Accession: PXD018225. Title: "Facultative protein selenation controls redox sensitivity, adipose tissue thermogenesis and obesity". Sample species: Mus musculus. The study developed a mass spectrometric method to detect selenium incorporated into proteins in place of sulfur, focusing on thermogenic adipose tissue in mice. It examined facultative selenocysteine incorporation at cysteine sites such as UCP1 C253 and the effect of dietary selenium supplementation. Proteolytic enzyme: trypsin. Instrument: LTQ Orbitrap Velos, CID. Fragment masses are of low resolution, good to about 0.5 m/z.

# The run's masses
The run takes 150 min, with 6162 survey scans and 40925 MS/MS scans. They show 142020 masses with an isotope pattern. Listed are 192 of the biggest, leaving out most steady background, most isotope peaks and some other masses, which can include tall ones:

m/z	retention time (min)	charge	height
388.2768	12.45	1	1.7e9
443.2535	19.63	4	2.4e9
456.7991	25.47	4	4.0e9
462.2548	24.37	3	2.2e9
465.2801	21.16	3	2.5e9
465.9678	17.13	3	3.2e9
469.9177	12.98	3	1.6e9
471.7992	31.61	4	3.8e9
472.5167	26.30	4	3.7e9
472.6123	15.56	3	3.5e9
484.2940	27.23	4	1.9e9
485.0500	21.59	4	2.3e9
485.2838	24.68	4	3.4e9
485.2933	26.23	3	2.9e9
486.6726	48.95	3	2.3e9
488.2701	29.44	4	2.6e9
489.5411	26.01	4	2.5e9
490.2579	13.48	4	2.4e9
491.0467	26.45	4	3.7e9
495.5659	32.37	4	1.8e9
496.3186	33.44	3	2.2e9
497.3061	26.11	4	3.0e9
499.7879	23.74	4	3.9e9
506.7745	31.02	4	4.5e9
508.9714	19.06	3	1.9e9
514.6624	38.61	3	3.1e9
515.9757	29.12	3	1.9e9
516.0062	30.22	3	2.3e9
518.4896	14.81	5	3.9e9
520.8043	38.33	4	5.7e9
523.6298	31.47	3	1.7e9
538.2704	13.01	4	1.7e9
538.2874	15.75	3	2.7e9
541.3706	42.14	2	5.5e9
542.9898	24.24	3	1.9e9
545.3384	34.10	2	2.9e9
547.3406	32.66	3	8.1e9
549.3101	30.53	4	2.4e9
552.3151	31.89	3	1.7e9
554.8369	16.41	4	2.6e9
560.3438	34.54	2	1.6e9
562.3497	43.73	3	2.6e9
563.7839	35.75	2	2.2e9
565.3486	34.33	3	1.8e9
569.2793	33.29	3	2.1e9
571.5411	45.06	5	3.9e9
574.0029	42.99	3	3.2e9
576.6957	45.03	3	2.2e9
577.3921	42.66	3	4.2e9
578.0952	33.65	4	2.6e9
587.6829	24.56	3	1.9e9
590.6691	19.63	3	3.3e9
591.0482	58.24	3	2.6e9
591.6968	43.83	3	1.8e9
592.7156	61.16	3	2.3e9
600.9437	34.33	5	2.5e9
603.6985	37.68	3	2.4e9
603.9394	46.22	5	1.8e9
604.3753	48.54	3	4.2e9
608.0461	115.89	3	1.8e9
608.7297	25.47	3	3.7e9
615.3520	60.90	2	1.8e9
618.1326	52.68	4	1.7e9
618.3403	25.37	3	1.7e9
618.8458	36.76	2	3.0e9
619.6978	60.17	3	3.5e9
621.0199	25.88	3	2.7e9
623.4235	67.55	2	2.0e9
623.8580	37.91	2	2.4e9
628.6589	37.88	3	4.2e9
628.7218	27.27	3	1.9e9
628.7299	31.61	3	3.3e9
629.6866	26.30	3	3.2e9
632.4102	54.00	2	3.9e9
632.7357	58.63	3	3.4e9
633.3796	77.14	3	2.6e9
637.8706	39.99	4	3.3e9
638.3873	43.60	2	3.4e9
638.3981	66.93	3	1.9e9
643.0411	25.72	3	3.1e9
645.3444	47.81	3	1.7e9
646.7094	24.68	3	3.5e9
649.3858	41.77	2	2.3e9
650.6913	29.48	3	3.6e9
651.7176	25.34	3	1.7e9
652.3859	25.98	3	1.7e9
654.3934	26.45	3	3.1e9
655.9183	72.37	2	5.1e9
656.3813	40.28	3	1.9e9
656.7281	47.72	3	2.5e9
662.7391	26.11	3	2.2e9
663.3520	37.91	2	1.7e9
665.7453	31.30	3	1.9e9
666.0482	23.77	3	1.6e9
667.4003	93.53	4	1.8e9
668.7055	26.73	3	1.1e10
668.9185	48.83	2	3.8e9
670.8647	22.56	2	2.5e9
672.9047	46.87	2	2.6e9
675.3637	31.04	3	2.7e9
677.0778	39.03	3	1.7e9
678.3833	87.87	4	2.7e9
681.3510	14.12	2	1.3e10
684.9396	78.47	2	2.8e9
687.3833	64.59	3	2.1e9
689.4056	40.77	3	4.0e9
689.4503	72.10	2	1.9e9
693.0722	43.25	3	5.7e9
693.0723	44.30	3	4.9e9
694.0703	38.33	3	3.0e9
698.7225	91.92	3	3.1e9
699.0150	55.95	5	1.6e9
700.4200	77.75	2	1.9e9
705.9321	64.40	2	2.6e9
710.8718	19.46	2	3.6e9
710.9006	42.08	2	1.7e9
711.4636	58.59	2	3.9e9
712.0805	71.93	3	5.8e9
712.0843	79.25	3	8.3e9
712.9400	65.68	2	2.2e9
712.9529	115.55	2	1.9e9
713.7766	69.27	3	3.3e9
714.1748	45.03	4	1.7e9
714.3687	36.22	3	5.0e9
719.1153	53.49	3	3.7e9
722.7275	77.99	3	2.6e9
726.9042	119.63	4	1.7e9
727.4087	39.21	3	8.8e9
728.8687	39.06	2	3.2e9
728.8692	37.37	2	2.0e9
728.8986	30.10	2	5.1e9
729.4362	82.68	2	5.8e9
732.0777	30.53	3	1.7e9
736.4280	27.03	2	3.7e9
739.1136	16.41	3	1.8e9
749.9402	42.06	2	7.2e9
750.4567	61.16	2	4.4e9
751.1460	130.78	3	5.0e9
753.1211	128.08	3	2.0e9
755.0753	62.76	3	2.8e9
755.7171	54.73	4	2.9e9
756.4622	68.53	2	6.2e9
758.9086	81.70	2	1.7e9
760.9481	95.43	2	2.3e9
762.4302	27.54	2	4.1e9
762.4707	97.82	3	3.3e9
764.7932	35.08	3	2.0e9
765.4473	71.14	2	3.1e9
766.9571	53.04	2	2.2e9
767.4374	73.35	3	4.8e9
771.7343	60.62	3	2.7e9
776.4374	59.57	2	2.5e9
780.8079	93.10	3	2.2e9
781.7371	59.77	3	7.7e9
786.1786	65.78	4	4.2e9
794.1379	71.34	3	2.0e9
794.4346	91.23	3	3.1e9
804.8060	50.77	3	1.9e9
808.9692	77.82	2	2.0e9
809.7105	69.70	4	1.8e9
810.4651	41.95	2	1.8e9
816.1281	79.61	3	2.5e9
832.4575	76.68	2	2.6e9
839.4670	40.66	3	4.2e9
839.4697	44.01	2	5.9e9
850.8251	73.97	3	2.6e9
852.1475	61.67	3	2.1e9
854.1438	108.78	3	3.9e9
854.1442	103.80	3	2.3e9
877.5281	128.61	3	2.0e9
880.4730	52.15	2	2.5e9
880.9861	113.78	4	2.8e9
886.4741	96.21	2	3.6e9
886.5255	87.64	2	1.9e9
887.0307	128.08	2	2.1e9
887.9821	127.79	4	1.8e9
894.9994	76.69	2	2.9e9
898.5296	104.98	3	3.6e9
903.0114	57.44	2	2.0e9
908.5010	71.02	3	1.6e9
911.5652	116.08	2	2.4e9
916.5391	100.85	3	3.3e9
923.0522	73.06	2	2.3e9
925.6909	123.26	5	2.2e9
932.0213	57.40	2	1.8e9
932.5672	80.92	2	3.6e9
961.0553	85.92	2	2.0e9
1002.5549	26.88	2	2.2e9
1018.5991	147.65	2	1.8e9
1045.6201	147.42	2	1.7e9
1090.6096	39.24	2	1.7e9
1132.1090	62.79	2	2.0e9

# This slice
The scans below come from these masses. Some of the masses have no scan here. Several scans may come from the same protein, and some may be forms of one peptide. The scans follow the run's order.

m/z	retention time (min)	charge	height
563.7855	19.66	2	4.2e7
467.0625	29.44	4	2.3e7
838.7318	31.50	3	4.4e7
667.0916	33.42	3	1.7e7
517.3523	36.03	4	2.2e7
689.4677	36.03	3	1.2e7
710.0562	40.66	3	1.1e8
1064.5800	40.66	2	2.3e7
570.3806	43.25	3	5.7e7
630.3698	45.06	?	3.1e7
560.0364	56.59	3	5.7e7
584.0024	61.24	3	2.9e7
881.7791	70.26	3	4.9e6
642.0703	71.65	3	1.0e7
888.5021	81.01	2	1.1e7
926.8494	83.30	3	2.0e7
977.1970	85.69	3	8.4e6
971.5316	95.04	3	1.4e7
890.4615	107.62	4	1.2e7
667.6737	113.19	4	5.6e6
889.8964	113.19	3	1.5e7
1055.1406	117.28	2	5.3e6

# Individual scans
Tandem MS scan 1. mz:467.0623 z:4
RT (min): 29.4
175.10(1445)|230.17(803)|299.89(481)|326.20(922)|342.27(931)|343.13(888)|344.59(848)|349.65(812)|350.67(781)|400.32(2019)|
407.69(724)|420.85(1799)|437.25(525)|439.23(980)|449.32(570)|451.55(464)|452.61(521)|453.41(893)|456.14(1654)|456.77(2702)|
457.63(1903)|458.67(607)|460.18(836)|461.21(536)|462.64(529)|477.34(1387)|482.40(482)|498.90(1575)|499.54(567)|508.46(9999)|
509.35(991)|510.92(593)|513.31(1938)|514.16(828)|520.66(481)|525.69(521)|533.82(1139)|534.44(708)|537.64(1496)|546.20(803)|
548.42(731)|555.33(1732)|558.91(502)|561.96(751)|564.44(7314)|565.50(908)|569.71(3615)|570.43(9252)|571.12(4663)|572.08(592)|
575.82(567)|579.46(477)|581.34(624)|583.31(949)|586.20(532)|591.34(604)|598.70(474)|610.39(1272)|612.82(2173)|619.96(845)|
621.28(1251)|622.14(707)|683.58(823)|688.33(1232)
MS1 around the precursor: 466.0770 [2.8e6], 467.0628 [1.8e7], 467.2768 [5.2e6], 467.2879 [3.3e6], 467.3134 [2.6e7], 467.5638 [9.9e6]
Top hit: [+229.1629]-RLQVNILVK[+229.1629]PAR [99%]
Source protein: Platelet glycoprotein 4 (Cd36, Q08857)
Interpreted peaks: 175.10: y1; 326.20: y3-NH3; 420.85: b5^2+; 456.77: y6^2+; 477.34: b6^2+; 499.54: b2; 508.46: b9^3+; 513.31: y7^2+; 533.82: b7^2+; 564.44: b11^3+; 570.43: y8^2+; 583.31: b8^2+; 610.39: b3-NH3; 619.96: y9^2+

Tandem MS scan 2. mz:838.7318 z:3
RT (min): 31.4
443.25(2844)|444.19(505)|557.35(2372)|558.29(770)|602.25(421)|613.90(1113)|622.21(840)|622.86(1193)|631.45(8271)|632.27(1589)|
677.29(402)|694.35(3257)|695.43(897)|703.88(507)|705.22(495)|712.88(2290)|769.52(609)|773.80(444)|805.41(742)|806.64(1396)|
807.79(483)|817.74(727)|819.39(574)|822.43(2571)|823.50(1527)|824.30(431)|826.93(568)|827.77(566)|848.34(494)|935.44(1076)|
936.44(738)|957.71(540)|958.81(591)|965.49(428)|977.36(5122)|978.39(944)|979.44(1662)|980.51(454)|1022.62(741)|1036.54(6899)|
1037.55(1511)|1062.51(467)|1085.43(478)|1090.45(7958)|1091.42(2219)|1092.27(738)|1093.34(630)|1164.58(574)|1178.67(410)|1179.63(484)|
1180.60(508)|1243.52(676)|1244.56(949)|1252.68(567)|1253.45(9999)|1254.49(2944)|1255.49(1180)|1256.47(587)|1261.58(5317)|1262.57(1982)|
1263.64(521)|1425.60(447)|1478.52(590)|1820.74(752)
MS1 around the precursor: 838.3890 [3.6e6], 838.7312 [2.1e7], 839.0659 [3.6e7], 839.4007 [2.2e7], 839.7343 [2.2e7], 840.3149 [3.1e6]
Top hit: [+229.1629]-DMGSC[+125.0477]EIYPQTIQHNPNGR [99%]
Source protein: Coatomer subunit beta' (Copb2, O55029)
Interpreted peaks: 443.25: y4; 444.19: y4 iso1; 557.35: y5; 558.29: y5 iso1; 602.25: b4-H2O; 622.21: y11-H2O^2+; 631.45: y11^2+; 677.29: y6-NH3; 694.35: y6; 695.43: y6 iso1; 703.88: y12-H2O^2+; 712.88: y12^2+; 769.52: y13^2+; 805.41: y7-NH3; 822.43: y7; 823.50: y7 iso1; 848.34: b5; 935.44: y8; 936.44: y8 iso1; 977.36: b6; 978.39: b6 iso1; 979.44: b14^2+; 1036.54: y9 or b15^2+; 1062.51: a7; 1090.45: b7; 1091.42: b7 iso1; 1164.58: y10; 1244.56: y11-NH3; 1253.45: b8; 1254.49: b8 iso1; 1261.58: y11; 1262.57: y11 iso1; 1478.52: b10; 1820.74: b13

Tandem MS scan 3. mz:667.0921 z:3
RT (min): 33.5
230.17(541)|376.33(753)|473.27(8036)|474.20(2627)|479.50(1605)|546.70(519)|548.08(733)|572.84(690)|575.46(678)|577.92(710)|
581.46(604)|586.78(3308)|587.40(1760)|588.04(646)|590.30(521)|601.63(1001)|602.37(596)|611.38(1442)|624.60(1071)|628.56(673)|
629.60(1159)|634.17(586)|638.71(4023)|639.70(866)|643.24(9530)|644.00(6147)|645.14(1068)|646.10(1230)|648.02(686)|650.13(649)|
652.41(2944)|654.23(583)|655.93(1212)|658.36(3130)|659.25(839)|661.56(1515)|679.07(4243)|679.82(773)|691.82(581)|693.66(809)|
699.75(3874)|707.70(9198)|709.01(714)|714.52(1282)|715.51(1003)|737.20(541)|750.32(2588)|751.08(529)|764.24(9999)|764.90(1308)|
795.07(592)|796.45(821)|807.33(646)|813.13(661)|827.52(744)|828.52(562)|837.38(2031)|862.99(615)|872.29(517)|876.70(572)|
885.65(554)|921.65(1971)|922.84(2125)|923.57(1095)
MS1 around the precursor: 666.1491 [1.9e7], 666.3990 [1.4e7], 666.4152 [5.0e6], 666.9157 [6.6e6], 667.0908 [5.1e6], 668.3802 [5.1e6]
Top hit: [+229.1629]-QK[+229.1629]LESQLAGIPK[+229.1629] [99%]
Source protein: ATP-binding cassette sub-family D member 2 (Abcd2, Q61285)
Interpreted peaks: 376.33: y1; 473.27: y2; 474.20: y2 iso1; 479.50: b4^2+; 586.78: b6^2+ or y9^2+; 679.07: b8^2+; 707.70: b9^2+; 714.52: y5; 764.24: b10^2+; 827.52: y6

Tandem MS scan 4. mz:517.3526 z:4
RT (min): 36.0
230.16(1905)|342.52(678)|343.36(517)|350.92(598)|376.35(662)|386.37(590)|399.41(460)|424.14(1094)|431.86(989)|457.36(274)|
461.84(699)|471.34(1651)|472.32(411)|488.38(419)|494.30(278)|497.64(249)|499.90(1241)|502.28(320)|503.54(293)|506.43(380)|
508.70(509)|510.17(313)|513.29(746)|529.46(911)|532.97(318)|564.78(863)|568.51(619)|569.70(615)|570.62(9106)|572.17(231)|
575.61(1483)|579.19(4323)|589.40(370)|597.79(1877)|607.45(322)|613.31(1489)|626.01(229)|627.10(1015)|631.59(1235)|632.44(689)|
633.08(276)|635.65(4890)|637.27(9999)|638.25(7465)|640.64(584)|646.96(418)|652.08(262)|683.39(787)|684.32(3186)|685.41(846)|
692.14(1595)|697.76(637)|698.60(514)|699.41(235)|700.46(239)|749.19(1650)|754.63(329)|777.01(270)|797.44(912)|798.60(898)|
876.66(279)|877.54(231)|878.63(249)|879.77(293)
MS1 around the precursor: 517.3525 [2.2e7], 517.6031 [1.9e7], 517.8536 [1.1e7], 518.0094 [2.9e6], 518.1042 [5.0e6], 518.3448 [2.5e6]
Top hit: [+229.1629]-LQVNILVK[+229.1629]PARK[+229.1629] [99%]
Source protein: Platelet glycoprotein 4 (Cd36, Q08857)
Interpreted peaks: 376.35: y1; 424.14: y7^3+; 471.34: b2; 472.32: b2 iso1; 499.90: y9^3+; 529.46: y5^2+; 575.61: y11^3+; 579.19: y6^2+; 635.65: y7^2+; 684.32: b4 or b8^2+; 692.14: y8^2+; 700.46: y4; 749.19: y9^2+; 797.44: b5

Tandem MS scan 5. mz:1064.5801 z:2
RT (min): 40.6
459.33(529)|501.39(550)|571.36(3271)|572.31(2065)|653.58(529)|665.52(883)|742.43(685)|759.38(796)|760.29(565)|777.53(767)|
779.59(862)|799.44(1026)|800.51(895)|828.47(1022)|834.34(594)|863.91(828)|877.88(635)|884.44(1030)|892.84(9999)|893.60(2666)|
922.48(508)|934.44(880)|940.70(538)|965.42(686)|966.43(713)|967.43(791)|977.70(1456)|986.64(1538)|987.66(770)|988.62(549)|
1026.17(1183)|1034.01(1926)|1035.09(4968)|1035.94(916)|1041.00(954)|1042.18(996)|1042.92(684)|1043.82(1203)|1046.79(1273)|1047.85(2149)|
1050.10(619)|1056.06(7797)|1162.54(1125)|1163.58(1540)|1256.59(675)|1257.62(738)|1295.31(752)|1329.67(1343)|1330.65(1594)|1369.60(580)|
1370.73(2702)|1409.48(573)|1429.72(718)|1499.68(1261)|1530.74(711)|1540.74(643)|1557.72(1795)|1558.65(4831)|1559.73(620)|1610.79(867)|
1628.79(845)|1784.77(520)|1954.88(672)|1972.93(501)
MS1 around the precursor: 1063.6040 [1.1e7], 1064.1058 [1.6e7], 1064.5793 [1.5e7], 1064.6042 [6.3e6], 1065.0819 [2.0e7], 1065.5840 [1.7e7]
Top hit: [+229.1629]-DREEISLQEVEPVISR [99%]
Source protein: Torsin-2A (Tor2a, Q8R1J9)
Interpreted peaks: 501.39: b2; 571.36: y5; 665.52: b9^2+; 742.43: b4-NH3; 759.38: b4; 779.59: b11^2+; 799.44: y7; 892.84: y15^2+; 977.70: b15^2+; 1256.59: y11; 1329.67: b9; 1369.60: y12; 1540.74: b11-NH3; 1557.72: b11; 1610.79: y14-NH3

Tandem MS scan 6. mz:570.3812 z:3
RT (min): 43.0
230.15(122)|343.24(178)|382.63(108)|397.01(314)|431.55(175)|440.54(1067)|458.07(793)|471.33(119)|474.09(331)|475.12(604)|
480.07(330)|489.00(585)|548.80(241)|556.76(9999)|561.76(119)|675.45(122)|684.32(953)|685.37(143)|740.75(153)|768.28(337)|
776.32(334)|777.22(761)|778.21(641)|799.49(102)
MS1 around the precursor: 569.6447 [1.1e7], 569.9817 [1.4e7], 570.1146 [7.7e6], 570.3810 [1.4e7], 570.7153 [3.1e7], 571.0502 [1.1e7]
Top hit: [+229.1629]-LQVNILVK[+229.1629]PAR [90%]
Source protein: Platelet glycoprotein 4 (Cd36, Q08857)
Interpreted peaks: 471.33: b2; 684.32: b4 or y10^2+; 768.28: b10^2+; 799.49: y5

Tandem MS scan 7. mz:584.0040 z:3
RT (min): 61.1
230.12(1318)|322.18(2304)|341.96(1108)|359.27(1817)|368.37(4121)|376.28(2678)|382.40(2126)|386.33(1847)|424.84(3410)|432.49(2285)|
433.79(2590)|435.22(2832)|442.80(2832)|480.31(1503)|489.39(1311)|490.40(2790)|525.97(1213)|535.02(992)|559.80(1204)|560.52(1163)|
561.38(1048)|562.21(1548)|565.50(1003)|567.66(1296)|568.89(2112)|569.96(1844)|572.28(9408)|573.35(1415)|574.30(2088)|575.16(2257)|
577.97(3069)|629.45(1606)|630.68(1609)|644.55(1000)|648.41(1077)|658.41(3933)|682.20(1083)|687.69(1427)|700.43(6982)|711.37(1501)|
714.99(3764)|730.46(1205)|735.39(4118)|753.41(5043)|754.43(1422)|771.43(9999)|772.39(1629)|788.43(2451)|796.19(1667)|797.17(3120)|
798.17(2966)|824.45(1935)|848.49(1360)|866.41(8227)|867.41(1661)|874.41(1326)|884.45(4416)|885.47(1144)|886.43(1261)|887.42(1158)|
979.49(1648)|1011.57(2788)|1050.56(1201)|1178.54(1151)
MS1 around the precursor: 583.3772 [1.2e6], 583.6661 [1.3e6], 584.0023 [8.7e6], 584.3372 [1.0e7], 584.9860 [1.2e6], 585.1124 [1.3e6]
Top hit: [+229.1629]-SYVSSLLAQHLFR [99%]
Source protein: Torsin-2A (Tor2a, Q8R1J9)
Interpreted peaks: 322.18: y2; 386.33: y6^2+; 433.79: b6^2+; 435.22: y3; 442.80: y7^2+; 480.31: b2; 490.40: b7^2+; 525.97: b8^2+; 572.28: y4; 573.35: y4 iso1; 577.97: precursor-H2O^3+; 658.41: b10^2+; 700.43: y5; 714.99: b11^2+; 735.39: b5-H2O; 753.41: b5; 754.43: b5 iso1; 771.43: y6; 772.39: y6 iso1; 788.43: b12^2+; 848.49: b6-H2O; 866.41: b6; 867.41: b6 iso1; 884.45: y7; 885.47: y7 iso1; 979.49: b7; 1050.56: b8; 1178.54: b9

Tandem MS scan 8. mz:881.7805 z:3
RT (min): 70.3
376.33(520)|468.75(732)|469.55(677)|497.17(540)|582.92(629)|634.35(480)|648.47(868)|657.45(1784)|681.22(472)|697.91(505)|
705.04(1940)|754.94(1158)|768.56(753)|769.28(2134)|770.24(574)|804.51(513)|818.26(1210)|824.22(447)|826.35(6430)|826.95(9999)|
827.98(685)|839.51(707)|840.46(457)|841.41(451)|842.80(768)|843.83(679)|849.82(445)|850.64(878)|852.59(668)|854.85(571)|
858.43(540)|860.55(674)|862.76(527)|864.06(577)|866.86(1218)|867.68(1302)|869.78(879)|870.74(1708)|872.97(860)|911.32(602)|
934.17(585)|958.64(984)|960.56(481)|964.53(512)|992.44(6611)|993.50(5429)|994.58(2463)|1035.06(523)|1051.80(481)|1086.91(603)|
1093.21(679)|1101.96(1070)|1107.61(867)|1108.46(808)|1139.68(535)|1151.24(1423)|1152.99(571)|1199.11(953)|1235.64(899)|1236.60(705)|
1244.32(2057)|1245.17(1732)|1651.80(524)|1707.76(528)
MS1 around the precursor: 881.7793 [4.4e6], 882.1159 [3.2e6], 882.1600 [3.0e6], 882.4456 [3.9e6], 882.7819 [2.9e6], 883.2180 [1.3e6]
Top hit: [+229.1629]-K[+229.1629]AYDC[+125.0477]MLQDPGSFNFAPR [99%]
Source protein: Supervillin (Svil, Q8K4L3)
Interpreted peaks: 376.33: y6^2+; 468.75: b4^2+; 582.92: b5^2+; 648.47: b6^2+; 705.04: b7^2+; 769.28: b8^2+; 804.51: b3-NH3; 826.35: b9^2+; 992.44: y9; 1107.61: y10; 1151.24: b15^2+; 1235.64: y11; 1236.60: y11 iso1; 1651.80: b9; 1707.76: y14

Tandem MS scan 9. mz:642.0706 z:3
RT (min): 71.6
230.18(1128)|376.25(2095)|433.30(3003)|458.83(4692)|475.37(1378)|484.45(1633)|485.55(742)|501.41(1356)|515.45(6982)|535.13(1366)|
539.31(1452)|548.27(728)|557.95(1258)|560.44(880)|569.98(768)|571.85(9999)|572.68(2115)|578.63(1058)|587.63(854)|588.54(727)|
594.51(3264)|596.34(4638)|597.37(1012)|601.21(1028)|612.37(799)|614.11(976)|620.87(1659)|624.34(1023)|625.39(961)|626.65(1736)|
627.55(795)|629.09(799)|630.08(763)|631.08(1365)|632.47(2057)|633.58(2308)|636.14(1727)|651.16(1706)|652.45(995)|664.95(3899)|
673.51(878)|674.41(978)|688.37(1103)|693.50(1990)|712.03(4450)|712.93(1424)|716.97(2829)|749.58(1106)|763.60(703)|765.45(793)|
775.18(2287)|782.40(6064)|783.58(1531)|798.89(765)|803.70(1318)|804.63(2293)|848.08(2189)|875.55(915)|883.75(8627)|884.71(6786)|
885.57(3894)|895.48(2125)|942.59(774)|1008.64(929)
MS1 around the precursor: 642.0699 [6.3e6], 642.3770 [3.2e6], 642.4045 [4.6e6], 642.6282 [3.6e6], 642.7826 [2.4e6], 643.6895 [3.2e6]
Top hit: [+229.1629]-SLK[+229.1629]ELLWGYK[+229.1629] [99%]
Source protein: Platelet glycoprotein 4 (Cd36, Q08857)
Interpreted peaks: 376.25: y1; 458.83: b4^2+; 515.45: b5^2+; 539.31: y2; 571.85: b6^2+; 596.34: y3; 597.37: y3 iso1; 636.14: precursor-H2O^3+; 664.95: b7^2+; 693.50: b8^2+; 765.45: y4-NH3; 775.18: b9^2+; 782.40: y4; 783.58: y4 iso1; 804.63: y9^2+; 895.48: y5; 1008.64: y6

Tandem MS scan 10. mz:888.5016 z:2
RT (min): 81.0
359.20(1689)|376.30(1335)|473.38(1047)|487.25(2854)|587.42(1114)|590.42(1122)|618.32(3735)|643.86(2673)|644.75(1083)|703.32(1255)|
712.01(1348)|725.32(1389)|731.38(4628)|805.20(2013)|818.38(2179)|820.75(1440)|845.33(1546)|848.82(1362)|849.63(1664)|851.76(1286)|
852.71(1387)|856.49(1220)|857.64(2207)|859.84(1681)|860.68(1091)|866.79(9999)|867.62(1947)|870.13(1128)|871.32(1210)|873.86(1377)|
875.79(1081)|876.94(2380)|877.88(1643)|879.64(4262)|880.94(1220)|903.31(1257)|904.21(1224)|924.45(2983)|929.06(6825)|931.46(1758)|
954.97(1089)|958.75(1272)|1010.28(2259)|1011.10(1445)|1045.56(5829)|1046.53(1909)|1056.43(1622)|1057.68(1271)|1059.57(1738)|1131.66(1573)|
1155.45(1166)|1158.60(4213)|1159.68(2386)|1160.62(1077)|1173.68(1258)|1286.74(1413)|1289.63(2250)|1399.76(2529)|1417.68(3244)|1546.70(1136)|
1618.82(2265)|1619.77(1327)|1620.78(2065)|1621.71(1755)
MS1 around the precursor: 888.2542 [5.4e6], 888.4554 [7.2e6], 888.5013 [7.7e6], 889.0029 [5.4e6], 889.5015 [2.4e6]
Top hit: [+229.1629]-EQMISLQNLLTTR [99%]
Source protein: U3 small nucleolar RNA-associated protein 14 homolog A (Utp14a, Q640M1)
Interpreted peaks: 359.20: b1; 487.25: b2; 590.42: a3; 618.32: b3; 703.32: a4; 731.38: b4; 818.38: b5; 845.33: y7; 879.64: precursor-H2O^2+; 931.46: b6; 1045.56: y9; 1046.53: y9 iso1; 1059.57: b7; 1158.60: y10; 1159.68: y10 iso1; 1173.68: b8; 1286.74: b9; 1289.63: y11; 1399.76: b10; 1417.68: y12

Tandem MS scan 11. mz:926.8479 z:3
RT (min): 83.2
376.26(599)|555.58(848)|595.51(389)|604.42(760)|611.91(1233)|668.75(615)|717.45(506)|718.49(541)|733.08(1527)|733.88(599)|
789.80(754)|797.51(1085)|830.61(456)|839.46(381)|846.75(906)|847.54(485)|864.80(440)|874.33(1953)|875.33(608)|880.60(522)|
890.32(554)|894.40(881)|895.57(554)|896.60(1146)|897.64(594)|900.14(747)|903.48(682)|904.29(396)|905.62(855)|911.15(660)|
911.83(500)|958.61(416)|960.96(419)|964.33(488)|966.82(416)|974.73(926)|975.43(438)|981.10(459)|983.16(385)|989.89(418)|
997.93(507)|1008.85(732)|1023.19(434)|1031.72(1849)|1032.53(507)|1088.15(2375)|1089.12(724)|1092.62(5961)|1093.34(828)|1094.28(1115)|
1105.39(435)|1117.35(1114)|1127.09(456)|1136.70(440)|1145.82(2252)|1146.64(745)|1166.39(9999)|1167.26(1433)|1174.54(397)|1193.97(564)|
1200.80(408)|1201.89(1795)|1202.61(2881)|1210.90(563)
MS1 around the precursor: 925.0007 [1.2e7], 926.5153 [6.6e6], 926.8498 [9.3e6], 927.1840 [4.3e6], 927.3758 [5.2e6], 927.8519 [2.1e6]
Top hit: [+229.1629]-N[+0.9840]GGHEADAQILELNQQLLDLK[+229.1629] [70%]; [+229.1629]-NGGHEADAQ[+0.9840]ILELNQQLLDLK[+229.1629] [20%]
Localization is not certain.
Source protein: Microtubule-associated protein RP/EB family member 3 (Mapre3, Q6PER3)
Interpreted peaks, assuming the first: 376.26: y1; 604.42: y3; 717.45: y4; 830.61: y5; 846.75: b14^2+; 894.40: b7-NH3; 895.57: b7-NH3 iso1; 958.61: y6; 974.73: b16^2+; 1031.72: b17^2+; 1088.15: b18^2+; 1093.34: b9-NH3; 1145.82: b19^2+; 1200.80: y8; 1202.61: b20^2+

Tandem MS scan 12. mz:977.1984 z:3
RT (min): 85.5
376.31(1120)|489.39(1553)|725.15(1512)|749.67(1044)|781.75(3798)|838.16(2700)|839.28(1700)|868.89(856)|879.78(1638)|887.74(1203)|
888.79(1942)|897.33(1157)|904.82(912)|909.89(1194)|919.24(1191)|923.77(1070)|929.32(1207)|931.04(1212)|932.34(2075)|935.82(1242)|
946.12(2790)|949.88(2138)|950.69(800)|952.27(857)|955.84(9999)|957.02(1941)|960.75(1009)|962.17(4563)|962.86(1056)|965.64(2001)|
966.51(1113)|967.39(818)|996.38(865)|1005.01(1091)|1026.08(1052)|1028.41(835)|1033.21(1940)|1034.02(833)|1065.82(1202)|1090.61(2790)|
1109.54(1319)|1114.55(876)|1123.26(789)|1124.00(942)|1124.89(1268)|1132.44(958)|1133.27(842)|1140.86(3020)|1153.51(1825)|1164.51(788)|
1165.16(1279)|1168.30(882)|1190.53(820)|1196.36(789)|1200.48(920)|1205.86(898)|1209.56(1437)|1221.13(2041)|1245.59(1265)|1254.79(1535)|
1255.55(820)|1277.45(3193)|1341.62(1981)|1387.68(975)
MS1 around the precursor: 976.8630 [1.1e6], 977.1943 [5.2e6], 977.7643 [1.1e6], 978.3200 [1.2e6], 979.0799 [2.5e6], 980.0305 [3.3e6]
Top hit: [+229.1629]-C[+125.0477]IAVHPTQPFILTSSDDM[+15.9949]LIK[+229.1629] picked at isotope +1 [98%]
Source protein: Coatomer subunit beta' (Copb2, O55029)
Interpreted peaks: 376.31: y1; 489.39: y2; 725.15: b10^2+; 749.67: y4; 781.75: b11^2+; 838.16: b12^2+; 888.79: b13^2+; 932.34: b14^2+; 1026.08: y16^2+; 1033.21: b16^2+; 1090.61: b17^2+; 1153.51: y8; 1164.51: b18^2+; 1254.79: y9; 1277.45: b20^2+

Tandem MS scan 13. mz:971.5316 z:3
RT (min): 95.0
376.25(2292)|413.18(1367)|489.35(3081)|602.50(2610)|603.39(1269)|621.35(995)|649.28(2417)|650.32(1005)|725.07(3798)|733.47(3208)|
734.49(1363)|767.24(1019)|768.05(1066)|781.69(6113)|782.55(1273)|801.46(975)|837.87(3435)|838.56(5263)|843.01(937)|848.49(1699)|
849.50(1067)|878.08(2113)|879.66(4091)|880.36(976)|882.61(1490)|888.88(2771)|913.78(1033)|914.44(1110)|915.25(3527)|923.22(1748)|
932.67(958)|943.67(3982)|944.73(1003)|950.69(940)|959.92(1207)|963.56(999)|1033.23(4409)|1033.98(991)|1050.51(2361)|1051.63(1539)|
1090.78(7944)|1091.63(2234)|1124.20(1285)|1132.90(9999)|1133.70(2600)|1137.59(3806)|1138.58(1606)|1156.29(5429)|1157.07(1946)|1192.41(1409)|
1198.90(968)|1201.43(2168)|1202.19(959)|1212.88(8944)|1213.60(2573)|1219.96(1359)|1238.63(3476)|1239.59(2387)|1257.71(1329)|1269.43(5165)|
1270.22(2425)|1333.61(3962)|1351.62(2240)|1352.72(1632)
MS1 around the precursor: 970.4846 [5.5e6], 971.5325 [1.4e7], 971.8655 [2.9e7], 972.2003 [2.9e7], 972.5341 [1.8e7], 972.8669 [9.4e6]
Top hit: [+229.1629]-C[+125.0477]IAVHPTQPFILTSSDDMLIK[+229.1629] [99%]
Source protein: Coatomer subunit beta' (Copb2, O55029)
Interpreted peaks: 376.25: y1; 489.35: y2; 602.50: y3; 603.39: y3 iso1; 725.07: b10^2+; 733.47: y4; 734.49: y4 iso1; 781.69: b11^2+ or y19^3+; 837.87: b12^2+; 848.49: y5; 849.50: y5 iso1; 879.66: b13-H2O^2+; 923.22: b14-H2O^2+; 963.56: y6; 1033.23: b16^2+; 1050.51: y7; 1051.63: y7 iso1; 1090.78: b17^2+; 1137.59: y8; 1138.58: y8 iso1; 1156.29: b18^2+; 1212.88: b19^2+; 1238.63: y9; 1239.59: y9 iso1; 1269.43: b20^2+; 1351.62: y10; 1352.72: y10 iso1

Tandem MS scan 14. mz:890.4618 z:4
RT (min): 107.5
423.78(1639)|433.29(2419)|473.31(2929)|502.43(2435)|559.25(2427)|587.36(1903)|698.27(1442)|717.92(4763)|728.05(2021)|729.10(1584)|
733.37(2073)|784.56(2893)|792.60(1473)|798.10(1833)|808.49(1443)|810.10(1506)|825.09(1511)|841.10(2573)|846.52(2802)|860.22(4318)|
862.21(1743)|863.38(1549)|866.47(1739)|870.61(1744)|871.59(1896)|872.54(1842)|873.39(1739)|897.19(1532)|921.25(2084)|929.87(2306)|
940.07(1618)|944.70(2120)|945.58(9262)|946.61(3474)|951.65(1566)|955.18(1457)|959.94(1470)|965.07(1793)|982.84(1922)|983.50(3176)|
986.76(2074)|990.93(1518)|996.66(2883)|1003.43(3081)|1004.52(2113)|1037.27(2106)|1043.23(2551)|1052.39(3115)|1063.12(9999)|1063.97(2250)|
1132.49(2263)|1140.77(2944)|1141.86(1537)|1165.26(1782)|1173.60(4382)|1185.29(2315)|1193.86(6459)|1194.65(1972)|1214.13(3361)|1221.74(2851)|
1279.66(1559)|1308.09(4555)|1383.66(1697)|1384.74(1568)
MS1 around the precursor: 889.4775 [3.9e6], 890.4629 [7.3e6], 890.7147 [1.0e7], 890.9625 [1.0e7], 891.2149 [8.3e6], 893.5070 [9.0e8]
Top hit: [+229.1629]-EFVQLVC[+125.0477]PDAGQQAGQVGFLNPNGSSQGK[+229.1629] [90%]
Source protein: Nuclear factor 1 A-type (Nfia, Q02780)
Interpreted peaks: 433.29: y2; 502.43: y8^2+; 559.25: y9^2+; 717.92: y12^2+; 733.37: b4; 846.52: b5; 860.22: y15^2+; 921.25: b14^2+; 945.58: b6; 946.61: b6 iso1; 1003.43: y8; 1004.52: y8 iso1; 1052.39: y19^2+; 1063.12: b17^2+; 1165.26: b19^2+; 1173.60: b7; 1193.86: y22^2+; 1221.74: b20^2+; 1308.09: y23^2+

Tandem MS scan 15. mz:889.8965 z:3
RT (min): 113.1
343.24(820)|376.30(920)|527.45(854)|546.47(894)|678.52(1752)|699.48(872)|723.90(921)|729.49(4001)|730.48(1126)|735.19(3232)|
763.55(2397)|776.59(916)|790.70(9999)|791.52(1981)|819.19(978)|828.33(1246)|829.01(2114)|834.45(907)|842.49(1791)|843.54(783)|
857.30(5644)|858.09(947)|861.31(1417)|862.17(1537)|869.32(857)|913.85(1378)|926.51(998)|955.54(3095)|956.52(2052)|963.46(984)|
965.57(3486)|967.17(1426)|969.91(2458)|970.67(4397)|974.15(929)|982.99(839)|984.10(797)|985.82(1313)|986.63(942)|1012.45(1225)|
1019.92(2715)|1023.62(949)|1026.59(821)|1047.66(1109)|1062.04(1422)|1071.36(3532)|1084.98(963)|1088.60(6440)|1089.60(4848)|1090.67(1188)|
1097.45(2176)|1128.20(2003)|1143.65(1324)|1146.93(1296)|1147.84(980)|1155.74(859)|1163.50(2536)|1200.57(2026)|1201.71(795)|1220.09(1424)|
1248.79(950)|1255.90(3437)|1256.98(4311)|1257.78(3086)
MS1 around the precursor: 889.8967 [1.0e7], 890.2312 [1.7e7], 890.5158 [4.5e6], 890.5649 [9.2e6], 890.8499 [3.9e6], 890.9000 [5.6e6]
Top hit: [+229.1629]-LALSDLLGPLK[+229.1629]PSSSLAAVK[+229.1629] [99%]
Source protein: U3 small nucleolar RNA-associated protein 14 homolog A (Utp14a, Q640M1)
Interpreted peaks: 343.24: b1; 376.30: y1; 527.45: b3; 546.47: y3; 723.90: y10^2+; 729.49: b5; 790.70: b11^2+; 829.01: y12^2+; 842.49: b6; 843.54: b6 iso1; 857.30: y13^2+; 913.85: y14^2+; 926.51: b14^2+; 955.54: b7; 956.52: b7 iso1; 969.91: b15^2+ or y15^2+; 1012.45: b8; 1026.59: b16^2+; 1062.04: b17^2+ or y17-H2O^2+; 1071.36: y17^2+; 1088.60: y9; 1089.60: y9 iso1; 1097.45: b18^2+; 1146.93: b19^2+; 1163.50: y19^2+

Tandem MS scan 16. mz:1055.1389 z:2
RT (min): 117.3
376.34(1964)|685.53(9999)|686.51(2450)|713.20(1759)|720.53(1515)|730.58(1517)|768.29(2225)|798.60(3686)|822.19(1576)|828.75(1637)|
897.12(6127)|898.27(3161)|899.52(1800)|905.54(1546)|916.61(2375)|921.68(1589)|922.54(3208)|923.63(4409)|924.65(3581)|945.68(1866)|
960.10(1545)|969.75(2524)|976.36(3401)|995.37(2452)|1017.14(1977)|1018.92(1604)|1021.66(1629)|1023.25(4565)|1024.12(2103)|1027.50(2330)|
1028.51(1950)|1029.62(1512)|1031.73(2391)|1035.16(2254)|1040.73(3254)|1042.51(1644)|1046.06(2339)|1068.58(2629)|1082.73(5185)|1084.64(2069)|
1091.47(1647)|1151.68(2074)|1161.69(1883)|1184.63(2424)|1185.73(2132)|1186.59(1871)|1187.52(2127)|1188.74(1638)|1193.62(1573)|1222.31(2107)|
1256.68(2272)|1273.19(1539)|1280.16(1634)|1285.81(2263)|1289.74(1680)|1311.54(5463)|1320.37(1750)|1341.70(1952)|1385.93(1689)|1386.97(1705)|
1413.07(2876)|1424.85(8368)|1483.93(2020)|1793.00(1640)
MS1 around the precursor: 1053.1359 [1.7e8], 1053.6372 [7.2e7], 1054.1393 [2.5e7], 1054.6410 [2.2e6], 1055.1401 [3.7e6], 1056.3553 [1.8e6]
Top hit: [+229.1629]-SPLVAAMQHFLPVLK[+229.1629] [99%]
Source protein: Importin-7 (Ipo7, Q9EPL8)
Interpreted peaks: 376.34: y1; 685.53: y4; 686.51: y4 iso1; 798.60: y5; 897.12: y14^2+; 899.52: b7; 945.68: y6; 1027.50: b8; 1046.06: precursor-H2O^2+; 1082.73: y7; 1341.70: y9; 1424.85: b11; 1483.93: y11; 1793.00: y14

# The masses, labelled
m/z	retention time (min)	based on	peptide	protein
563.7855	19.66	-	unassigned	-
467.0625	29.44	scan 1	[+229.1629]-RLQVNILVK[+229.1629]PAR	Cd36
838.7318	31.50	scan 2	[+229.1629]-DMGSC[+125.0477]EIYPQTIQHNPNGR	Copb2
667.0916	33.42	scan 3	[+229.1629]-QK[+229.1629]LESQLAGIPK[+229.1629]	Abcd2
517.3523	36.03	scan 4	[+229.1629]-LQVNILVK[+229.1629]PARK[+229.1629]	Cd36
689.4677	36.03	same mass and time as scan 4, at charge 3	[+229.1629]-LQVNILVK[+229.1629]PARK[+229.1629]	Cd36
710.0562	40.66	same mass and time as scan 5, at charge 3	[+229.1629]-DREEISLQEVEPVISR	Tor2a
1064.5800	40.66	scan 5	[+229.1629]-DREEISLQEVEPVISR	Tor2a
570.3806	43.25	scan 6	[+229.1629]-LQVNILVK[+229.1629]PAR	Cd36
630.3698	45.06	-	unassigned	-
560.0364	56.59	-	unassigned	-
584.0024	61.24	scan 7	[+229.1629]-SYVSSLLAQHLFR	Tor2a
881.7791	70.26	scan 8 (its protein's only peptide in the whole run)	[+229.1629]-K[+229.1629]AYDC[+125.0477]MLQDPGSFNFAPR	Svil (rests on one peptide)
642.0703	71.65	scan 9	[+229.1629]-SLK[+229.1629]ELLWGYK[+229.1629]	Cd36
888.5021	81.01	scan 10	[+229.1629]-EQMISLQNLLTTR	Utp14a
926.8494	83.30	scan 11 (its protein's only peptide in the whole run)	[+229.1629]-N[+0.9840]GGHEADAQILELNQQLLDLK[+229.1629] (site uncertain)	Mapre3 (rests on one peptide)
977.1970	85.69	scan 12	[+229.1629]-C[+125.0477]IAVHPTQPFILTSSDDM[+15.9949]LIK[+229.1629] picked at isotope +1	Copb2
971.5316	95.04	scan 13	[+229.1629]-C[+125.0477]IAVHPTQPFILTSSDDMLIK[+229.1629]	Copb2
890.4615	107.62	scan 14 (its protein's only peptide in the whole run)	[+229.1629]-EFVQLVC[+125.0477]PDAGQQAGQVGFLNPNGSSQGK[+229.1629]	Nfia (rests on one peptide)
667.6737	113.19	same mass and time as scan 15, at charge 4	[+229.1629]-LALSDLLGPLK[+229.1629]PSSSLAAVK[+229.1629]	Utp14a
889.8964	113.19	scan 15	[+229.1629]-LALSDLLGPLK[+229.1629]PSSSLAAVK[+229.1629]	Utp14a
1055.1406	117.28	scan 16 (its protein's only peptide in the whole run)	[+229.1629]-SPLVAAMQHFLPVLK[+229.1629]	Ipo7 (rests on one peptide)

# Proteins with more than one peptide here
- Scans 1, 4, 6 and 9: 4 peptides of Platelet glycoprotein 4 (Cd36, Q08857). These scans cover residues 174-183 and 386-398 of its 472 residues.
- Scans 2, 12 and 13: 2 peptides of Coatomer subunit beta' (Copb2, O55029). These scans cover residues 104-124 and 347-365 of its 905 residues.
- Scans 5 and 7: 2 peptides of Torsin-2A (Tor2a, Q8R1J9). These scans cover residues 100-112 and 218-233 of its 321 residues.
- Scans 10 and 15: 2 peptides of U3 small nucleolar RNA-associated protein 14 homolog A (Utp14a, Q640M1). These scans cover residues 85-104 and 552-564 of its 767 residues.